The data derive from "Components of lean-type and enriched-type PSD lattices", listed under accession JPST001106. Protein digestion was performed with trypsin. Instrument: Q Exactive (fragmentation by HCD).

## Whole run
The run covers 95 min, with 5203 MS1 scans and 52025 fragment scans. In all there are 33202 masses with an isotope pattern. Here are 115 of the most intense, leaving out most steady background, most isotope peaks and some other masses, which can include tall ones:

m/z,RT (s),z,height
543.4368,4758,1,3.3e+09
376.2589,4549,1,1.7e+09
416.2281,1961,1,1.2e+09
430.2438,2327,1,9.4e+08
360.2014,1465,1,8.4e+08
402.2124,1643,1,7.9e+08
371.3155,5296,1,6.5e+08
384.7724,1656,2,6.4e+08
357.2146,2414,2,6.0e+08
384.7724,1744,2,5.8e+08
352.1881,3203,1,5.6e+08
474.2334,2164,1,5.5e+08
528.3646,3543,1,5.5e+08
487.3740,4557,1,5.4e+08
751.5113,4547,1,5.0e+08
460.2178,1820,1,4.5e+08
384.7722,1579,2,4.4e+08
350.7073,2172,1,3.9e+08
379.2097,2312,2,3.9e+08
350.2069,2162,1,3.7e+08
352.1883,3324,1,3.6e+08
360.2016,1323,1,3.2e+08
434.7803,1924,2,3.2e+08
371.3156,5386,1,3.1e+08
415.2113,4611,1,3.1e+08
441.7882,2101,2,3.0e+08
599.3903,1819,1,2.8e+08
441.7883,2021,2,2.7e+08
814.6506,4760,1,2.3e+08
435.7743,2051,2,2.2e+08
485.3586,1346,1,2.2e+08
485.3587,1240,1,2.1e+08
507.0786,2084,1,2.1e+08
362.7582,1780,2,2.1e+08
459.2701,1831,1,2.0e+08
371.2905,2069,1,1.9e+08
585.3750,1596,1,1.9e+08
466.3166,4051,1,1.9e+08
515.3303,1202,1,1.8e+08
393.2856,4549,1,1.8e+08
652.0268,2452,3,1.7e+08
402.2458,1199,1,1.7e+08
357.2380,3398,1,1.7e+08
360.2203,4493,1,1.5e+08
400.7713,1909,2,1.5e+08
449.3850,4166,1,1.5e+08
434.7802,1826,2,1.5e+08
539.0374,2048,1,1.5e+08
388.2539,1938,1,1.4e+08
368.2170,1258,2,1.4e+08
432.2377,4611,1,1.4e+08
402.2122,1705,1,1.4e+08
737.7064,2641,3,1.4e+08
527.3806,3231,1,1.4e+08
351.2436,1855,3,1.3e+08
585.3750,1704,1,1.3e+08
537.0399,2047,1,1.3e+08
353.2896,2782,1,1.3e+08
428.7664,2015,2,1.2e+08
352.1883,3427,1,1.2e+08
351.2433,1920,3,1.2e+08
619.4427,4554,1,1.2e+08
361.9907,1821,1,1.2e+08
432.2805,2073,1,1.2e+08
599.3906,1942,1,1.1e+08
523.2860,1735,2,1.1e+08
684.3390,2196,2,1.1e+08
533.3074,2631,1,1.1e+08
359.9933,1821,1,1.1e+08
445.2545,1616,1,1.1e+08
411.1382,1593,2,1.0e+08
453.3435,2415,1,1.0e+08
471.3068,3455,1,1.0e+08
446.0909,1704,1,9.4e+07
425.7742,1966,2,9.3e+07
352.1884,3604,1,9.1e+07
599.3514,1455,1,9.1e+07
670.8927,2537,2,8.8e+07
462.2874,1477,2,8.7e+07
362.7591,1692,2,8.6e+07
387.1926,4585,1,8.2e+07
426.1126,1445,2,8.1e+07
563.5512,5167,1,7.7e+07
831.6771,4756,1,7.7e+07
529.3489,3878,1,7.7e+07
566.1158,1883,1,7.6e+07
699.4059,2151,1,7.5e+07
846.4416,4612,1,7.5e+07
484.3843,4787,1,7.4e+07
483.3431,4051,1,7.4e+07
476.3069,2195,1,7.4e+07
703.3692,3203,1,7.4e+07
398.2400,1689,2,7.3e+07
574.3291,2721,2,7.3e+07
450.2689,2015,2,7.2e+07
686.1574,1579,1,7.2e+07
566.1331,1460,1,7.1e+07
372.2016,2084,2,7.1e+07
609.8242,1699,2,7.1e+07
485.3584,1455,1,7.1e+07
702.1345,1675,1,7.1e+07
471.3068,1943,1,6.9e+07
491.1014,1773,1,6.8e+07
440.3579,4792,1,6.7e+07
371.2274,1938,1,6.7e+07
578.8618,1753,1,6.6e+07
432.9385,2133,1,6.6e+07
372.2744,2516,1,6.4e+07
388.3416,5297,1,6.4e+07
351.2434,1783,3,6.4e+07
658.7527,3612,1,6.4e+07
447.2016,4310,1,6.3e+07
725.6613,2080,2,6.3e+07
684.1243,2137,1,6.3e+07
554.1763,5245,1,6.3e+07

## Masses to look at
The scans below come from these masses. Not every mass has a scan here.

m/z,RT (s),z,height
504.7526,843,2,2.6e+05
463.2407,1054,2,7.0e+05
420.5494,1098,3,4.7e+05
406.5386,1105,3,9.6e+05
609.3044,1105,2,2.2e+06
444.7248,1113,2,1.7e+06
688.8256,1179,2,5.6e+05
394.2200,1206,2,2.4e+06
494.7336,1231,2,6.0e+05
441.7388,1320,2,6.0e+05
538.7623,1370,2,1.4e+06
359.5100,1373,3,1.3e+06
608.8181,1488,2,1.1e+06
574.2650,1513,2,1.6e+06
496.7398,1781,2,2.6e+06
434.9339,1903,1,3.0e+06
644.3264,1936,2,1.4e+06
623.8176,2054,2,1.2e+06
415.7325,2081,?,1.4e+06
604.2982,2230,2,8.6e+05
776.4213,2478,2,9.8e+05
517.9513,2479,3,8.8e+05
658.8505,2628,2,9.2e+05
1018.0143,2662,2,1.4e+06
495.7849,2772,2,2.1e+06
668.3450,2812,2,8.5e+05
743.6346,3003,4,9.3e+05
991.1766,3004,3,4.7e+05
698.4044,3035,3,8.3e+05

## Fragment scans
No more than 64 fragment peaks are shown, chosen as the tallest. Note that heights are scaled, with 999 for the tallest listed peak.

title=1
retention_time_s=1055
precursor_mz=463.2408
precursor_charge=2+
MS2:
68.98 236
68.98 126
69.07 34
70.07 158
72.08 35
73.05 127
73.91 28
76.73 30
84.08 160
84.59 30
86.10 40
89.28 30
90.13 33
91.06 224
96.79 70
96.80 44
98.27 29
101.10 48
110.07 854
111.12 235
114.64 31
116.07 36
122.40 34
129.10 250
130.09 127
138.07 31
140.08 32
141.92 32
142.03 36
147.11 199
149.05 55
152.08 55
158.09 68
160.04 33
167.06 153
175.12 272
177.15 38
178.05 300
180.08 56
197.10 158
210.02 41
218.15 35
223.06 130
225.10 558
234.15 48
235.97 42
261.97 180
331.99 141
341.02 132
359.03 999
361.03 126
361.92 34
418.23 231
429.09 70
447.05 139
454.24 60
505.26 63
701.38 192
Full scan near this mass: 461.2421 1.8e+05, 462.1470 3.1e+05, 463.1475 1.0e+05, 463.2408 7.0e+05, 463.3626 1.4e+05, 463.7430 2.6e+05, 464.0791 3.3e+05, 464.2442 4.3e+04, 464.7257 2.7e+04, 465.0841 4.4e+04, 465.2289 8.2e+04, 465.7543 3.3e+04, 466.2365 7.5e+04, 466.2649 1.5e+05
Candidates, best first:
* HSPVSPSSK (98%)
Peak assignments: 70.07 immonium P; 72.08 immonium V; 84.08 immonium K-NH3; 110.07 immonium H; 129.10 y1-H2O; 130.09 y1-NH3; 147.11 y1; 197.10 a2; 225.10 b2; 234.15 y2; 418.23 y4; 454.24 prec-H2O++; 505.26 y5; 701.38 y7

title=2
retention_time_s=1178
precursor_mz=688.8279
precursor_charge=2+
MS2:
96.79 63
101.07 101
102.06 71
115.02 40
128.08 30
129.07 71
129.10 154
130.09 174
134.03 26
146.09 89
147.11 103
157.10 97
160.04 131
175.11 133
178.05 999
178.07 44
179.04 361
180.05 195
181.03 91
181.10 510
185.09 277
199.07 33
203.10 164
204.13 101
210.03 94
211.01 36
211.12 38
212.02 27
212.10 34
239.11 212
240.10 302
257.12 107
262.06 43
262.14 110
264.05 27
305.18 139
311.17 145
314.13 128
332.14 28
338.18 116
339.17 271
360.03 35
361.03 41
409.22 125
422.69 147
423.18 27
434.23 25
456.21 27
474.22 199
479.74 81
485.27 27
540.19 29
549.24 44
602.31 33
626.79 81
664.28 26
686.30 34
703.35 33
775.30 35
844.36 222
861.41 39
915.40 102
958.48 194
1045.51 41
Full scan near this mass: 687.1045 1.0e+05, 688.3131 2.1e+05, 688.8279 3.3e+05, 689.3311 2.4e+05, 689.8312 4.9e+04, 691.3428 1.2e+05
Candidates, best first:
* TTESPSATKPDDK (99%)
Peak assignments: 102.06 immonium E; 129.10 y1-H2O; 130.09 y1-NH3; 147.11 y1; 175.11 a2; 185.09 b2-H2O; 203.10 b2; 262.14 y2; 314.13 b3-H2O; 332.14 b3; 456.21 y4-H2O; 474.22 y4; 479.74 y9++; 485.27 internal PSATK; 602.31 y5; 703.35 y6; 958.48 y9; 1045.51 y10

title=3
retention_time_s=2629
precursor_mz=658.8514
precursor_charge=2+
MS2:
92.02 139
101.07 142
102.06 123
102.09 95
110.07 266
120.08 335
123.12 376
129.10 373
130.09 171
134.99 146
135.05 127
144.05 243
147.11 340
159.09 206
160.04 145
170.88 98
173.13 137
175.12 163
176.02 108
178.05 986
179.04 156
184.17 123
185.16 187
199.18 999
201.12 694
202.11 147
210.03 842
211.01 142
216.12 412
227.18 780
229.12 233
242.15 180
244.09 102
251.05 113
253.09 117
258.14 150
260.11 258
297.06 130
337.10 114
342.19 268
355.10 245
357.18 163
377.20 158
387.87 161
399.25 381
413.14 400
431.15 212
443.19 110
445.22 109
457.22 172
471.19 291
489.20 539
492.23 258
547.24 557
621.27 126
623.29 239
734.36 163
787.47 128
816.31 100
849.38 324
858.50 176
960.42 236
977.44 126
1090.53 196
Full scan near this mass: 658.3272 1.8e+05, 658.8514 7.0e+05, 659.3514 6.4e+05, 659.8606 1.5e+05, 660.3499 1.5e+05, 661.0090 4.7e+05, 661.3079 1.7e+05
Candidates, best first:
* LLIQDLEDTEK (99%)
Peak assignments: 101.07 immonium Q; 102.06 immonium E; 129.10 y1-H2O; 130.09 y1-NH3; 147.11 y1; 199.18 a2; 227.18 b2; 258.14 y2-H2O; 357.18 internal IQD; 377.20 y3; 492.23 y4; 621.27 y5; 734.36 y6; 849.38 y7; 960.42 y8-NH3; 977.44 y8; 1090.53 y9

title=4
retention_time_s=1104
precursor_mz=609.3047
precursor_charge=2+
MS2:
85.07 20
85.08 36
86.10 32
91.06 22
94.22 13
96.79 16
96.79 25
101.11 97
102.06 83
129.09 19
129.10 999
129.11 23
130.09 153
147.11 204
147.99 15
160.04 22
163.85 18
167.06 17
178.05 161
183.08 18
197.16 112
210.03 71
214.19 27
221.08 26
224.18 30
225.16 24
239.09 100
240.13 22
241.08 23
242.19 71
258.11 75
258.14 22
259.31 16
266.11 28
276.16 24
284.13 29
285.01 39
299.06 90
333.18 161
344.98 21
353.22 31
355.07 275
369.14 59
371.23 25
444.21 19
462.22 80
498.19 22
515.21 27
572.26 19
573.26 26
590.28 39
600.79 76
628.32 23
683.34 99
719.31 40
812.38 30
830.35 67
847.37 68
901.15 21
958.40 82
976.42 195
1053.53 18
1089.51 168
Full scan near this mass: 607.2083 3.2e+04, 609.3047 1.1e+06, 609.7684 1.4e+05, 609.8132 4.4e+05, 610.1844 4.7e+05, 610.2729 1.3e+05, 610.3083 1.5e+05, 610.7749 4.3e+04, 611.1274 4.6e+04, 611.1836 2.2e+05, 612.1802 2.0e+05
Candidates, best first:
* KLEQEQEGEK (99%)
Peak assignments: 86.10 immonium L/I; 101.11 a1; 102.06 immonium E; 129.10 y1-H2O; 130.09 y1-NH3; 147.11 y1; 214.19 a2; 224.18 b2-H2O; 225.16 b2-NH3; 242.19 b2; 258.14 y2-H2O; 276.16 y2; 333.18 y3; 353.22 b3-H2O; 371.23 b3; 444.21 y4-H2O; 462.22 y4; 572.26 y5-H2O; 573.26 y5-NH3; 590.28 y5; 600.79 prec-NH3++; 628.32 b5; 719.31 y6; 830.35 y7-NH3; 847.37 y7; 958.40 y8-H2O; 976.42 y8; 1089.51 y9

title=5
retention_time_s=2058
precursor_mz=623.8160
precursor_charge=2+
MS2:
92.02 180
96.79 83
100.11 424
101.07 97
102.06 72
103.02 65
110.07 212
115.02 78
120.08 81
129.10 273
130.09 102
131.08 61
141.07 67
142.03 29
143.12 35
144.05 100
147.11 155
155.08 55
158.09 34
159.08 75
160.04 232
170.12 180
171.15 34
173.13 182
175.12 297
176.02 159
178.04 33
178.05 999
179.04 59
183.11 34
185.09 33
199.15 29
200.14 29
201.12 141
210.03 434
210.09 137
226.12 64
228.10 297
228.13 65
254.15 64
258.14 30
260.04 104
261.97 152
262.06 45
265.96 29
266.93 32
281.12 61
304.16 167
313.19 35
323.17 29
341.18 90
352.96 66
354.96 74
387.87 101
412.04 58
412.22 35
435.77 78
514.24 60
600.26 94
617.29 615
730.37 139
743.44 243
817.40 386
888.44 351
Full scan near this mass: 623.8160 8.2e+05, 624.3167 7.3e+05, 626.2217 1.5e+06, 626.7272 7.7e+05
Candidates, best first:
* GTSLASLPSEER (99%)
Peak assignments: 102.06 immonium E; 131.08 a2; 141.07 b2-H2O; 158.09 y1-NH3; 159.08 b2; 175.12 y1; 228.10 b3-H2O; 304.16 y2; 341.18 b4-H2O; 412.22 b5-H2O; 600.26 y5-NH3; 617.29 y5; 730.37 y6; 817.40 y7; 888.44 y8

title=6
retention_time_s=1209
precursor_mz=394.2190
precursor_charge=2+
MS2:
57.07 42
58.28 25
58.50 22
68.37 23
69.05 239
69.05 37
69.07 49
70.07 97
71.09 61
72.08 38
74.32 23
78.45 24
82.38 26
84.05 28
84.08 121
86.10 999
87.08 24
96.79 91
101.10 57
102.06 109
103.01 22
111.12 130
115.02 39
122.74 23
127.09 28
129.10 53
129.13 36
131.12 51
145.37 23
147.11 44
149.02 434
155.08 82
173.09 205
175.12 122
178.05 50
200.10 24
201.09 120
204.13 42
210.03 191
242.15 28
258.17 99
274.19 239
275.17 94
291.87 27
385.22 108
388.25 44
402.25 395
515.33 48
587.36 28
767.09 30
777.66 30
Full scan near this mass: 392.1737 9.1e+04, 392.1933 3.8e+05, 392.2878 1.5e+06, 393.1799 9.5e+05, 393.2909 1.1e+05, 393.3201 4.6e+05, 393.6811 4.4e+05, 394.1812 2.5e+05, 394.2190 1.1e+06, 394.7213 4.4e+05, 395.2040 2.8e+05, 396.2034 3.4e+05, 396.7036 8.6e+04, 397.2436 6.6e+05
Candidates, best first:
* AEAQIAGK (70%)
Peak assignments: 84.05 immonium E-H2O; 84.08 immonium K-NH3; 86.10 immonium L/I; 102.06 immonium E; 129.10 y1-H2O; 147.11 y1; 173.09 a2; 201.09 b2; 204.13 y2; 242.15 internal IAG; 275.17 y3; 385.22 prec-H2O++; 388.25 y4; 587.36 y6

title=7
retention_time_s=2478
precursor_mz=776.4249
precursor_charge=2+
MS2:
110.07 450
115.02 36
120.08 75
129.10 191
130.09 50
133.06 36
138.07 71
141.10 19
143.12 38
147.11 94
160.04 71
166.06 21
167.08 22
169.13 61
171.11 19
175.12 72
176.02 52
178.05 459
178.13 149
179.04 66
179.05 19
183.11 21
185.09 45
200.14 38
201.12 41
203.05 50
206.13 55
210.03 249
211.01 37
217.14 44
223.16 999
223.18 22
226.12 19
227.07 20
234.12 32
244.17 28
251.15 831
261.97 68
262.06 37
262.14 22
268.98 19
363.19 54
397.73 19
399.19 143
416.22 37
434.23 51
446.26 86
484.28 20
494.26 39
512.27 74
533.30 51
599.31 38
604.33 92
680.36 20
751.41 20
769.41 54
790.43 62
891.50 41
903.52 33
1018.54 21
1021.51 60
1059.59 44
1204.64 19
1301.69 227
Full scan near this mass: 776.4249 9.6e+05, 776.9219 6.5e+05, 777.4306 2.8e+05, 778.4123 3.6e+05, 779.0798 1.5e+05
Candidates, best first:
* HLPSVDISVAVATDK (99%)
Peak assignments: 110.07 immonium H; 129.10 y1-H2O; 130.09 y1-NH3; 143.12 internal VA-CO; 147.11 y1; 167.08 internal PS-H2O; 171.11 internal VA; 183.11 internal IS-H2O; 185.09 internal PS; 201.12 internal IS; 223.16 a2; 251.15 b2; 262.14 y2; 363.19 y3; 399.19 internal PSVD; 434.23 y4; 512.27 internal PSVDI; 533.30 y5; 599.31 internal PSVDIS; 604.33 y6; 790.43 y8; 903.52 y9; 1018.54 y10; 1204.64 y12; 1301.69 y13

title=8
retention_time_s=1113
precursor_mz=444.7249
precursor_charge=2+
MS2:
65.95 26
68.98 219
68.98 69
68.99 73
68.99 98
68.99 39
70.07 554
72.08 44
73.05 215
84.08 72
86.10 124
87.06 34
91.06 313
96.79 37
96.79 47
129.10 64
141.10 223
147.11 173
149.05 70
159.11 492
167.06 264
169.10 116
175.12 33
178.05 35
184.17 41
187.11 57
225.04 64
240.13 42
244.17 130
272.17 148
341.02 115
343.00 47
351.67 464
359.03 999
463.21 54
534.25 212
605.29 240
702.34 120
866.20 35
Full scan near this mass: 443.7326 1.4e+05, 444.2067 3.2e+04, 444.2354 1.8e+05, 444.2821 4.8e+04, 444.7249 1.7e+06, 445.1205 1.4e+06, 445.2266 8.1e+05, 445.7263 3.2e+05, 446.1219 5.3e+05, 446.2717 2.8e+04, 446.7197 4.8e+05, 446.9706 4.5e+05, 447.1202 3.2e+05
Candidates, best first:
* SVPAASGGDK (99%)
Peak assignments: 70.07 immonium P; 72.08 immonium V; 84.08 immonium K-NH3; 129.10 y1-H2O; 147.11 y1; 159.11 a2; 169.10 b2-H2O; 187.11 b2; 240.13 internal PAA; 351.67 y8++; 463.21 y5; 534.25 y6; 605.29 y7; 702.34 y8

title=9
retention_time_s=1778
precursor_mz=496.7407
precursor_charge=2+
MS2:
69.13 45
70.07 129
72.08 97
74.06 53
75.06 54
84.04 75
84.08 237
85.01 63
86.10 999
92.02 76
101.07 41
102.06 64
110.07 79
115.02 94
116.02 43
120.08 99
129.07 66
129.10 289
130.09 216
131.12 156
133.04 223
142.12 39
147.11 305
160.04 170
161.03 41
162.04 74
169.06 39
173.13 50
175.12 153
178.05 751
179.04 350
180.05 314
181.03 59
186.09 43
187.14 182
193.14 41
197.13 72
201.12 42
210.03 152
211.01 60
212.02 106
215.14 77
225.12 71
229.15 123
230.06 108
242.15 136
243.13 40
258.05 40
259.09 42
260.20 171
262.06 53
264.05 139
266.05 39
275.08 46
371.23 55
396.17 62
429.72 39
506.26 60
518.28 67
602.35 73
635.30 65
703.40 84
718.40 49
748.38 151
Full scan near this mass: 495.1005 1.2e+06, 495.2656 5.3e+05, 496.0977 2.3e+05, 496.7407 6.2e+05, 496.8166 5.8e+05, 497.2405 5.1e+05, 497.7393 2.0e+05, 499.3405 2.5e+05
Candidates, best first:
* C(+57.02)NSLEEIK (60%)
Peak assignments: 84.04 immonium E-H2O; 84.08 immonium K-NH3; 86.10 immonium L/I; 102.06 immonium E; 129.10 y1-H2O; 130.09 y1-NH3; 133.04 a1; 147.11 y1; 258.05 b2-NH3; 260.20 y2; 275.08 b2; 371.23 y3-H2O; 518.28 y4; 718.40 y6

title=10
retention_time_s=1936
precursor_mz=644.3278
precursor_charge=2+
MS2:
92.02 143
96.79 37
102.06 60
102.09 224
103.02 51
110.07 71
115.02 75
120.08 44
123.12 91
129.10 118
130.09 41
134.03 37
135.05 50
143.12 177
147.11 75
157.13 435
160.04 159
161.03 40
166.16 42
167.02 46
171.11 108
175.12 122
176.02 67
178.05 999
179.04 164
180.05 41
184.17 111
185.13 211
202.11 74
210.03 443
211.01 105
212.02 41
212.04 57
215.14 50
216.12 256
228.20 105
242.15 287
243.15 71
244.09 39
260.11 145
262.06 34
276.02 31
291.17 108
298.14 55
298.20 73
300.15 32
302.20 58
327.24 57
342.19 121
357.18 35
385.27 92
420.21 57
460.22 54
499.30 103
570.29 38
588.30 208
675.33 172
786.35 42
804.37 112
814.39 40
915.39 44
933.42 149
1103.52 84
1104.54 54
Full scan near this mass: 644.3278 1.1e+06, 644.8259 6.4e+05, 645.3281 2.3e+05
Candidates, best first:
* ALGLEESPAEGSK (99%)
Peak assignments: 102.06 immonium E; 129.10 y1-H2O; 130.09 y1-NH3; 147.11 y1; 157.13 a2; 185.13 b2; 242.15 b3; 291.17 y3; 300.15 internal GLE; 420.21 y4; 570.29 y6-H2O; 588.30 y6; 675.33 y7; 786.35 y8-H2O; 804.37 y8; 933.42 y9; 1103.52 y11

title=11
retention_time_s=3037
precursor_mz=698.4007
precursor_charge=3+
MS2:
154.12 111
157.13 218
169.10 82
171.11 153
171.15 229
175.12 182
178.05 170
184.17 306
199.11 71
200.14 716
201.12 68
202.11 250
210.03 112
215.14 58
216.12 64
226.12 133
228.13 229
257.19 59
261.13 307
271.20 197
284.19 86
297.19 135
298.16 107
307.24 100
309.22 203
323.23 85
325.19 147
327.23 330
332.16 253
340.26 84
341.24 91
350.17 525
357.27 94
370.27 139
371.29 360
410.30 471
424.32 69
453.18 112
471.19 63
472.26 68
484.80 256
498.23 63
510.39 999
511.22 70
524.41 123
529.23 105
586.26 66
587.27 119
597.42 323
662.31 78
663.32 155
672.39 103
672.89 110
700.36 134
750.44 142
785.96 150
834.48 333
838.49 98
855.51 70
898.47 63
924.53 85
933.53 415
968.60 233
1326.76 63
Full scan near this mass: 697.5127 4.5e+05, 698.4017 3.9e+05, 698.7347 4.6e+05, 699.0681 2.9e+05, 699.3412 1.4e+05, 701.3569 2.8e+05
Candidates, best first:
* (+57.02)-VAPTPAGVFIDIPISNIRR (70%)
Peak assignments: 175.12 y1; 200.14 a2; 226.12 internal PAG; 228.13 b2; 297.19 a3; 325.19 b3; 472.26 internal PAGVF; 484.80 y8++; 672.39 y11++; 672.89 y11++ iso1; 750.44 y13++; 785.96 y14++; 834.48 y15++; 838.49 y7-NH3; 855.51 y7; 924.53 y17-H2O++; 933.53 y17++; 968.60 y8; 1326.76 y11-NH3

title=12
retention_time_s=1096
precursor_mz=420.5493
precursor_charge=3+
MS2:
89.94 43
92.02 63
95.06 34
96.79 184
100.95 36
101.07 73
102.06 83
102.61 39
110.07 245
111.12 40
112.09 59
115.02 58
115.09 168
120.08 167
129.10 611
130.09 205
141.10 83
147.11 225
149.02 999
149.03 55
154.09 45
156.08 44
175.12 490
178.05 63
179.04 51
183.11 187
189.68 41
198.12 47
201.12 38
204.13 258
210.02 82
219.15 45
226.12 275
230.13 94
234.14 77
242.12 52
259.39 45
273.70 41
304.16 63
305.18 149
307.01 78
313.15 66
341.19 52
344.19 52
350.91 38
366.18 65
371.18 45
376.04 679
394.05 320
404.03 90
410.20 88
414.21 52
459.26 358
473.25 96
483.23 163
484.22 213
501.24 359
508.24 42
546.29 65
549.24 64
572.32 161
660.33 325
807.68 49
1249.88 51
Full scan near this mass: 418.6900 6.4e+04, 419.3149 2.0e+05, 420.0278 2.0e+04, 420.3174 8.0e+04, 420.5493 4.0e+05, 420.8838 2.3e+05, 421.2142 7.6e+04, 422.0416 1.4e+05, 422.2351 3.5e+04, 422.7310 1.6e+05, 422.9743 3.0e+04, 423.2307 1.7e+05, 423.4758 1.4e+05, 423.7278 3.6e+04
Candidates, best first:
* QRESVGGSPQSK (98%)
Peak assignments: 101.07 a1; 102.06 immonium E; 112.09 immonium R-NH3; 129.10 y1-H2O; 130.09 y1-NH3; 147.11 y1; 230.13 y4++; 234.14 y2; 242.12 b4-H2O++; 313.15 internal SPQ; 344.19 y3-H2O; 414.21 b3; 459.26 y4; 473.25 a4; 483.23 b4-H2O; 484.22 b4-NH3; 501.24 b4; 546.29 y5; 660.33 y7

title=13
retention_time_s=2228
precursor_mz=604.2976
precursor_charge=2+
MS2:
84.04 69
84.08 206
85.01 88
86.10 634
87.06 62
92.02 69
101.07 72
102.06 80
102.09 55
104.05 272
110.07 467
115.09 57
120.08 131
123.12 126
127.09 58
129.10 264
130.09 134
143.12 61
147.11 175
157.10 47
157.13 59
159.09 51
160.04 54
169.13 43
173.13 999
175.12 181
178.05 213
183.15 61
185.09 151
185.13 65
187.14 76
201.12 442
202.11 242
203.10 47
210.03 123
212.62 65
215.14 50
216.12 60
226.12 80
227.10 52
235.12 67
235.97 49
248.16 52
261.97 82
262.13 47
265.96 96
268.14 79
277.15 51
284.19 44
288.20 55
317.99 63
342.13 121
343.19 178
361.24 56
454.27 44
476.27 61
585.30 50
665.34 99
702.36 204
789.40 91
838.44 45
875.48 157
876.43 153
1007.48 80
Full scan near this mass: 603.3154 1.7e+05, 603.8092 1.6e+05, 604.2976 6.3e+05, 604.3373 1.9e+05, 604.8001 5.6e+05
Candidates, best first:
* SLMSSPEDLTK (99%)
Peak assignments: 84.04 immonium E-H2O; 84.08 immonium K-NH3; 86.10 immonium L/I; 102.06 immonium E; 104.05 immonium M; 129.10 y1-H2O; 130.09 y1-NH3; 147.11 y1; 157.10 internal SP-CO; 173.13 a2; 185.09 internal SP; 187.14 internal LT-CO; 201.12 b2; 215.14 internal LT; 227.10 internal PE; 248.16 y2; 342.13 internal PED; 361.24 y3; 476.27 y4; 702.36 y6; 789.40 y7; 876.43 y8; 1007.48 y9

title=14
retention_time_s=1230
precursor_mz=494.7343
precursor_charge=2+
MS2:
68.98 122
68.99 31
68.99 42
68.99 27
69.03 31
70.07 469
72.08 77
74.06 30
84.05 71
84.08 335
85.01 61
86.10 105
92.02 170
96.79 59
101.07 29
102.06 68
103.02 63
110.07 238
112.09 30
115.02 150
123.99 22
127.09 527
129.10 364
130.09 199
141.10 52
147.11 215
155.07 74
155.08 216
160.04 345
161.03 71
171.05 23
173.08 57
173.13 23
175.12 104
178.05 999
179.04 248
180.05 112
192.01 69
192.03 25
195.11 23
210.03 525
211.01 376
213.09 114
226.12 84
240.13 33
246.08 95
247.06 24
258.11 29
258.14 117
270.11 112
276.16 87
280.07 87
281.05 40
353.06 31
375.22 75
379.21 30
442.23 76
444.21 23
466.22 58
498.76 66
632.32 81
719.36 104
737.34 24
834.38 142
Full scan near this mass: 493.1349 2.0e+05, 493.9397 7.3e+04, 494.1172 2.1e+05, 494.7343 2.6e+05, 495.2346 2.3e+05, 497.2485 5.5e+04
Candidates, best first:
* GPDSGAEVEK (99%)
Peak assignments: 70.07 immonium P; 72.08 immonium V; 84.05 immonium E-H2O; 84.08 immonium K-NH3; 102.06 immonium E; 127.09 a2; 129.10 y1-H2O; 130.09 y1-NH3; 147.11 y1; 155.08 b2; 258.11 internal GAE; 258.14 y2-H2O; 270.11 b3; 276.16 y2; 375.22 y3; 466.22 y9++; 632.32 y6; 719.36 y7; 834.38 y8

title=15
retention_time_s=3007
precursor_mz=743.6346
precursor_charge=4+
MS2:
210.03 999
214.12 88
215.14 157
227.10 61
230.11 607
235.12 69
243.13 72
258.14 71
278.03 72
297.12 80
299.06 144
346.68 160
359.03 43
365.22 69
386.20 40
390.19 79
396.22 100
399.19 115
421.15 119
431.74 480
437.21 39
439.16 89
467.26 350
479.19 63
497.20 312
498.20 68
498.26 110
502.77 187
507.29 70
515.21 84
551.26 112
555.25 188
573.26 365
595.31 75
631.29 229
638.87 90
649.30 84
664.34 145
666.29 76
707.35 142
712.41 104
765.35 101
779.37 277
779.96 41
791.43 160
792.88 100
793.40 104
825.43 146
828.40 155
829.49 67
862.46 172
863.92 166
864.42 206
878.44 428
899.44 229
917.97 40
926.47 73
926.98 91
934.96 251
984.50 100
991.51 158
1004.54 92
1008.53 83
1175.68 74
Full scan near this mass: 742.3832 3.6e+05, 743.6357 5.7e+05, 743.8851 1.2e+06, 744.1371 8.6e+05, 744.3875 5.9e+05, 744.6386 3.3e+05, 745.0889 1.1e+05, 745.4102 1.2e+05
Candidates, best first:
* TPEAVPPVAAAVAAAAAEESHRGAETLQEK (90%)
Peak assignments: 258.14 y2-H2O; 386.20 y3-H2O; 399.19 b4; 498.26 b5; 595.31 b6; 791.43 b8; 792.88 y14++; 825.43 y25+++; 828.40 y15++; 862.46 b9; 863.92 y16++; 864.42 y16++ iso1; 899.44 y17++; 934.96 y18++; 984.50 y19++; 1004.54 b11

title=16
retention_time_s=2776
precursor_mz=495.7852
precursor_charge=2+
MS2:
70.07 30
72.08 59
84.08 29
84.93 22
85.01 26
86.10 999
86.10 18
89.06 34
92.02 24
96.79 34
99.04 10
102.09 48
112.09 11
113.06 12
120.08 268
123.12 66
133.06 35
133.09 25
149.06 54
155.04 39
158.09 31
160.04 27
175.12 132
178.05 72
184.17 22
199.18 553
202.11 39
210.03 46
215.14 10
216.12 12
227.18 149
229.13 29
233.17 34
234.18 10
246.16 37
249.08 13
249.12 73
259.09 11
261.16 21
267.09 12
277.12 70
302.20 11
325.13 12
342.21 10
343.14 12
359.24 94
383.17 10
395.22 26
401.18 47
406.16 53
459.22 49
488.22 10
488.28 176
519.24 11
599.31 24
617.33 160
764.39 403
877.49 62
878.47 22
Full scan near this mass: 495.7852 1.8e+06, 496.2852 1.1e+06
Candidates, best first:
* LLFEELAR (99%)
Peak assignments: 86.10 immonium L/I; 112.09 immonium R-NH3; 120.08 immonium F; 158.09 y1-NH3; 175.12 y1; 199.18 a2; 227.18 b2; 229.13 y2-NH3; 233.17 internal LF-CO; 246.16 y2; 249.12 internal FE-CO; 259.09 internal EE; 261.16 internal LF; 277.12 internal FE; 342.21 y3-NH3; 359.24 y3; 406.16 internal FEE; 488.28 y4; 519.24 internal LFEE; 599.31 y5-H2O; 617.33 y5; 764.39 y6; 877.49 y7

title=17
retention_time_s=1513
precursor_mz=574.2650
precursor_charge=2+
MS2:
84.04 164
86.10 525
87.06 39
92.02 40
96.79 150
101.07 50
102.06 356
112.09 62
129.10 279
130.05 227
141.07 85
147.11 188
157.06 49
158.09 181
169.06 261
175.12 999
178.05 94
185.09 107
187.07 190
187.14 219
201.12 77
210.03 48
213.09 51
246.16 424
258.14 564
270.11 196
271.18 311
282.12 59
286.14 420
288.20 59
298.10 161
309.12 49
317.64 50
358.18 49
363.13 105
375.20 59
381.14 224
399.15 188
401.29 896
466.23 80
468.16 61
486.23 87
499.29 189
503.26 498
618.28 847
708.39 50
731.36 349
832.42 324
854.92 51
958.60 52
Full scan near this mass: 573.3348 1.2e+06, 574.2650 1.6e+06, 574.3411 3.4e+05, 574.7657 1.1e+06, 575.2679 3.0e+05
Candidates, best first:
* EGETLDQEAR (99%)
Peak assignments: 84.04 immonium E-H2O; 86.10 immonium L/I; 101.07 immonium Q; 102.06 a1; 112.09 immonium R-NH3; 158.09 y1-NH3; 169.06 b2-H2O; 175.12 y1; 187.07 b2; 246.16 y2; 298.10 b3-H2O; 375.20 y3; 399.15 b4-H2O; 486.23 y4-NH3; 503.26 y4; 618.28 y5; 731.36 y6; 832.42 y7

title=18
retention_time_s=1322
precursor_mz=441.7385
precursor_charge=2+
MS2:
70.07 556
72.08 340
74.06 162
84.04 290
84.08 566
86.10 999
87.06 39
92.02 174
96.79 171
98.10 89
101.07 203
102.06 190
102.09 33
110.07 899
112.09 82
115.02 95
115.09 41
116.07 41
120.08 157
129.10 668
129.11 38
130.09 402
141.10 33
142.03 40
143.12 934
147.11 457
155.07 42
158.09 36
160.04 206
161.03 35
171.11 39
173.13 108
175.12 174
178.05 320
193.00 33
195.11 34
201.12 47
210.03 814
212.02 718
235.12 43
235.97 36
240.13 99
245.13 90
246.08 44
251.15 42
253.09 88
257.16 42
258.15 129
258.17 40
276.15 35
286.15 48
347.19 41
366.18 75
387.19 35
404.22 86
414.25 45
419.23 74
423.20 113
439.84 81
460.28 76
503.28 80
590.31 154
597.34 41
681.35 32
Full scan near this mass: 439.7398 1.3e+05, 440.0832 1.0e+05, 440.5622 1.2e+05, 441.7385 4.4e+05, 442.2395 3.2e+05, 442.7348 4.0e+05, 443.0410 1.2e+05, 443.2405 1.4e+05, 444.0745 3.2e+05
Candidates, best first:
* LGDHIAEK (50%)
* LGDHLAEK (50%)
Peak assignments (top candidate): 84.04 immonium E-H2O; 84.08 immonium K-NH3; 86.10 immonium L/I; 102.06 immonium E; 110.07 immonium H; 129.10 y1-H2O; 130.09 y1-NH3; 143.12 a2; 147.11 y1; 171.11 b2; 258.15 a3; 276.15 y2; 347.19 y3; 366.18 internal DHI; 423.20 b4; 460.28 y4; 597.34 y5

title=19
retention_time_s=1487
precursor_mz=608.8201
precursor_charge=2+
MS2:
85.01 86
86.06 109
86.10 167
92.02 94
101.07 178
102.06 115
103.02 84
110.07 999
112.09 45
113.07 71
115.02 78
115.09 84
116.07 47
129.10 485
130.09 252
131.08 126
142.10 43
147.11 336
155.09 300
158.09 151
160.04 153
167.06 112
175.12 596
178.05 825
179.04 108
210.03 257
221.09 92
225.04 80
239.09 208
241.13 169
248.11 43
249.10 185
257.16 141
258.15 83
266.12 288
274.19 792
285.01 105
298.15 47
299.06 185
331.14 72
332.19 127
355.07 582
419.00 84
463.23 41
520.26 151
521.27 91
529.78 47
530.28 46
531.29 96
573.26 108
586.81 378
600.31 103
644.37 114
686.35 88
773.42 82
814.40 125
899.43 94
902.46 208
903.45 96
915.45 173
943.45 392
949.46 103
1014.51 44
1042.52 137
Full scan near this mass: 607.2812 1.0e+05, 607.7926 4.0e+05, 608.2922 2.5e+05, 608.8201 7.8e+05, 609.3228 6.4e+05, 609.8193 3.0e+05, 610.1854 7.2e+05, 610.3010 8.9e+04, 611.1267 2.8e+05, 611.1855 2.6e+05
Candidates, best first:
* WKEELLDQR (90%)
Peak assignments: 86.10 immonium L/I; 101.07 immonium Q; 102.06 immonium E; 112.09 immonium R-NH3; 158.09 y1-NH3; 175.12 y1; 298.15 b2-NH3; 531.29 y4; 573.26 b4; 600.31 prec-NH3++; 644.37 y5; 686.35 b5; 773.42 y6; 902.46 y7; 1042.52 b8

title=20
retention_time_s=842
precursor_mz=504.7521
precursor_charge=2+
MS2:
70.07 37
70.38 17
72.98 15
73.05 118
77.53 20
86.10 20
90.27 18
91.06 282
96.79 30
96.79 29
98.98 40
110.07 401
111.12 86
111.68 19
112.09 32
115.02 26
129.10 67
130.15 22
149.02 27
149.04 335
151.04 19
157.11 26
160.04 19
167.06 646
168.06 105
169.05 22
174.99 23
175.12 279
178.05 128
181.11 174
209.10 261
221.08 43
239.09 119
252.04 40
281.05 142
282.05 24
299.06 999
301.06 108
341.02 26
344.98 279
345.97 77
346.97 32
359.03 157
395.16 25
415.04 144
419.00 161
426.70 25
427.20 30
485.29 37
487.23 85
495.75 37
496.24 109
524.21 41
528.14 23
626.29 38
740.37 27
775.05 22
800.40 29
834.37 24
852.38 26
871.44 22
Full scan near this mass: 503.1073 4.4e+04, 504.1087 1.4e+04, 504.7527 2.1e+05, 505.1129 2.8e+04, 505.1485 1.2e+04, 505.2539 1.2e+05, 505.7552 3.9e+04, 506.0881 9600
Candidates, best first:
* HAGEEPGRR (98%)
Peak assignments: 70.07 immonium P; 110.07 immonium H; 112.09 immonium R-NH3; 157.11 y1-H2O; 175.12 y1; 181.11 a2; 209.10 b2; 395.16 b4; 485.29 y4; 495.75 prec-H2O++; 496.24 prec-NH3++; 524.21 b5; 800.40 y7; 834.37 b8; 871.44 y8

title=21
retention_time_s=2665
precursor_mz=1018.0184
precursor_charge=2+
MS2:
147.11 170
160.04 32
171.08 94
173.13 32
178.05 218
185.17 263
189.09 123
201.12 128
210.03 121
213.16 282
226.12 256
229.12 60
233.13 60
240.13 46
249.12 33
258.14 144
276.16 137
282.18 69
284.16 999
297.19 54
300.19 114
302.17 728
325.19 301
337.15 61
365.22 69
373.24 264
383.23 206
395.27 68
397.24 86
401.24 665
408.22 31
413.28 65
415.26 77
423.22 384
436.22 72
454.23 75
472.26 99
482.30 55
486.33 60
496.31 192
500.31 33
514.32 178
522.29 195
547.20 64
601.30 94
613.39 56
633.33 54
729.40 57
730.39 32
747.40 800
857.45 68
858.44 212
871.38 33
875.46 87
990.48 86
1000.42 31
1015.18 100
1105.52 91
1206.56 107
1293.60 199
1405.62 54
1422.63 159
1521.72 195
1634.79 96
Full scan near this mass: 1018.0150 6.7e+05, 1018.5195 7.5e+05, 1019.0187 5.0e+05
Candidates, best first:
* TSLVIVESTDDQPQVFEK (99%)
Peak assignments: 147.11 y1; 171.08 b2-H2O; 173.13 internal SL-CO; 185.17 internal LV-CO; 189.09 b2; 201.12 internal SL; 213.16 internal LV; 226.12 internal QP; 229.12 internal VE; 258.14 y2-H2O; 276.16 y2; 282.18 internal SLV-H2O; 284.16 b3-H2O; 300.19 internal SLV; 302.17 b3; 325.19 internal PQV; 373.24 a4; 383.23 b4-H2O; 401.24 b4; 413.28 internal SLVI; 423.22 y3; 472.26 internal PQVF; 486.33 a5; 496.31 b5-H2O; 514.32 b5; 522.29 y4; 601.30 internal PQVFE; 613.39 b6; 633.33 y5-NH3; 729.40 y6-H2O; 730.39 y6-NH3; 747.40 y6; 857.45 y7-H2O; 858.44 y7-NH3; 875.46 y7; 990.48 y8; 1105.52 y9; 1206.56 y10; 1293.60 y11; 1405.62 y12-NH3; 1422.63 y12; 1521.72 y13; 1634.79 y14

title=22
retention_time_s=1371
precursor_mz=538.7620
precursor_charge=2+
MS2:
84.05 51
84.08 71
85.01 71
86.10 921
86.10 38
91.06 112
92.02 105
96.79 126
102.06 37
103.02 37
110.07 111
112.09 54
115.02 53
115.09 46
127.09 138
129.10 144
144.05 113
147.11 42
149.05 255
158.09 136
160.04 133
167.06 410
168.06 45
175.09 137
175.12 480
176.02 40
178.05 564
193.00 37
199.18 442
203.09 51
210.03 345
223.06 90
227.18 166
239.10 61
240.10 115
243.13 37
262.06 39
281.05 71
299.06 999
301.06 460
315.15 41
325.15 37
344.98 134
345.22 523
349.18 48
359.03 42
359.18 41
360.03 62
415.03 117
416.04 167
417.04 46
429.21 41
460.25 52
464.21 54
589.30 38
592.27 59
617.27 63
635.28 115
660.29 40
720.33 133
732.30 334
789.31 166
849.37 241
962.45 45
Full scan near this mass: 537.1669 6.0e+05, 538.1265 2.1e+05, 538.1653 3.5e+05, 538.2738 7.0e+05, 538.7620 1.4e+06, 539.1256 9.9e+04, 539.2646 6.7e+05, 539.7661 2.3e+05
Candidates, best first:
* AMREEN(+0.98)GLR (99%)
Peak assignments: 84.05 immonium E-H2O; 86.10 immonium L/I; 102.06 immonium E; 112.09 immonium R-NH3; 158.09 y1-NH3; 175.09 a2; 175.12 y1; 203.09 b2; 345.22 y3; 359.18 b3; 429.21 y7-NH3++; 460.25 y4; 589.30 y5; 617.27 b5; 732.30 b6; 789.31 b7

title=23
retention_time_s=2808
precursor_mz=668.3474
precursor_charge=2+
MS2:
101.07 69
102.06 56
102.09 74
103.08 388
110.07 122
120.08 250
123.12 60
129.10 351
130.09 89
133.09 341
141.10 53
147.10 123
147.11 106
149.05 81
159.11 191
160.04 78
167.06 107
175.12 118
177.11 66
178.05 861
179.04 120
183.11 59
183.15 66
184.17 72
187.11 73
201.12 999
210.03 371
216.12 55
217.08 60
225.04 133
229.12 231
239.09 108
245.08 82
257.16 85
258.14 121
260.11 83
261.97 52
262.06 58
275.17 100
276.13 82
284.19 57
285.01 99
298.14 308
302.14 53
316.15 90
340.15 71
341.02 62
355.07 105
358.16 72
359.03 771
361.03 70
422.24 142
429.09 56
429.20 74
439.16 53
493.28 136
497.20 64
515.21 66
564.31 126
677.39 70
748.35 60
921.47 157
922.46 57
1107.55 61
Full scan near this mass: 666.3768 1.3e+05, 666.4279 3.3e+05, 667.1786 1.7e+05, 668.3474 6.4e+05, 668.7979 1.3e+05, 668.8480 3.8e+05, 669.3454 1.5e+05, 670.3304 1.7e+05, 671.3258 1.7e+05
Candidates, best first:
* DLSVDELAAFQK (90%)
Peak assignments: 101.07 immonium Q; 102.06 immonium E; 120.08 immonium F; 129.10 y1-H2O; 130.09 y1-NH3; 147.11 y1; 201.12 a2; 229.12 b2; 257.16 y2-H2O; 258.14 y2-NH3; 275.17 y2; 298.14 b3-H2O; 302.14 internal SVD; 316.15 b3; 340.15 internal DEL-H2O; 358.16 internal DEL; 422.24 y3; 429.20 internal DELA; 493.28 y4; 564.31 y5; 677.39 y6; 921.47 y8; 1107.55 y10

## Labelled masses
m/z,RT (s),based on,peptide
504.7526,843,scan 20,HAGEEPGRR
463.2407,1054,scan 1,HSPVSPSSK
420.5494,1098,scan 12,QRESVGGSPQSK
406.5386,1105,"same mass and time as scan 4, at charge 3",KLEQEQEGEK
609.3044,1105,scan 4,KLEQEQEGEK
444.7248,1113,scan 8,SVPAASGGDK
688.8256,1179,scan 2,TTESPSATKPDDK
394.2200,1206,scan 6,AEAQIAGK (uncertain)
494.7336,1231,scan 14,GPDSGAEVEK
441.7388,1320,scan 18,LGDHIAEK (I or L uncertain)
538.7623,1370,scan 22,AMREEN(+0.98)GLR
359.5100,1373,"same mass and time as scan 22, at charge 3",AMREEN(+0.98)GLR
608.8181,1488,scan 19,WKEELLDQR
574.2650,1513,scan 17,EGETLDQEAR
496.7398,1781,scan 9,C(+57.02)NSLEEIK (uncertain)
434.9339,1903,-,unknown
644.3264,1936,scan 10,ALGLEESPAEGSK
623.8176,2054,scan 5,GTSLASLPSEER
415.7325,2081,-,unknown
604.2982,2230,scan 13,SLMSSPEDLTK
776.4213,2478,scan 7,HLPSVDISVAVATDK
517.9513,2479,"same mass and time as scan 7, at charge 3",HLPSVDISVAVATDK
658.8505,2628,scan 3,LLIQDLEDTEK
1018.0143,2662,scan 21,TSLVIVESTDDQPQVFEK
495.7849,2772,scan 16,LLFEELAR
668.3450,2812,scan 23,DLSVDELAAFQK
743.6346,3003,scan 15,TPEAVPPVAAAVAAAAAEESHRGAETLQEK
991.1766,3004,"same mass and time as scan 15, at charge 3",TPEAVPPVAAAVAAAAAEESHRGAETLQEK
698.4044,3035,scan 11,(+57.02)-VAPTPAGVFIDIPISNIRR (uncertain)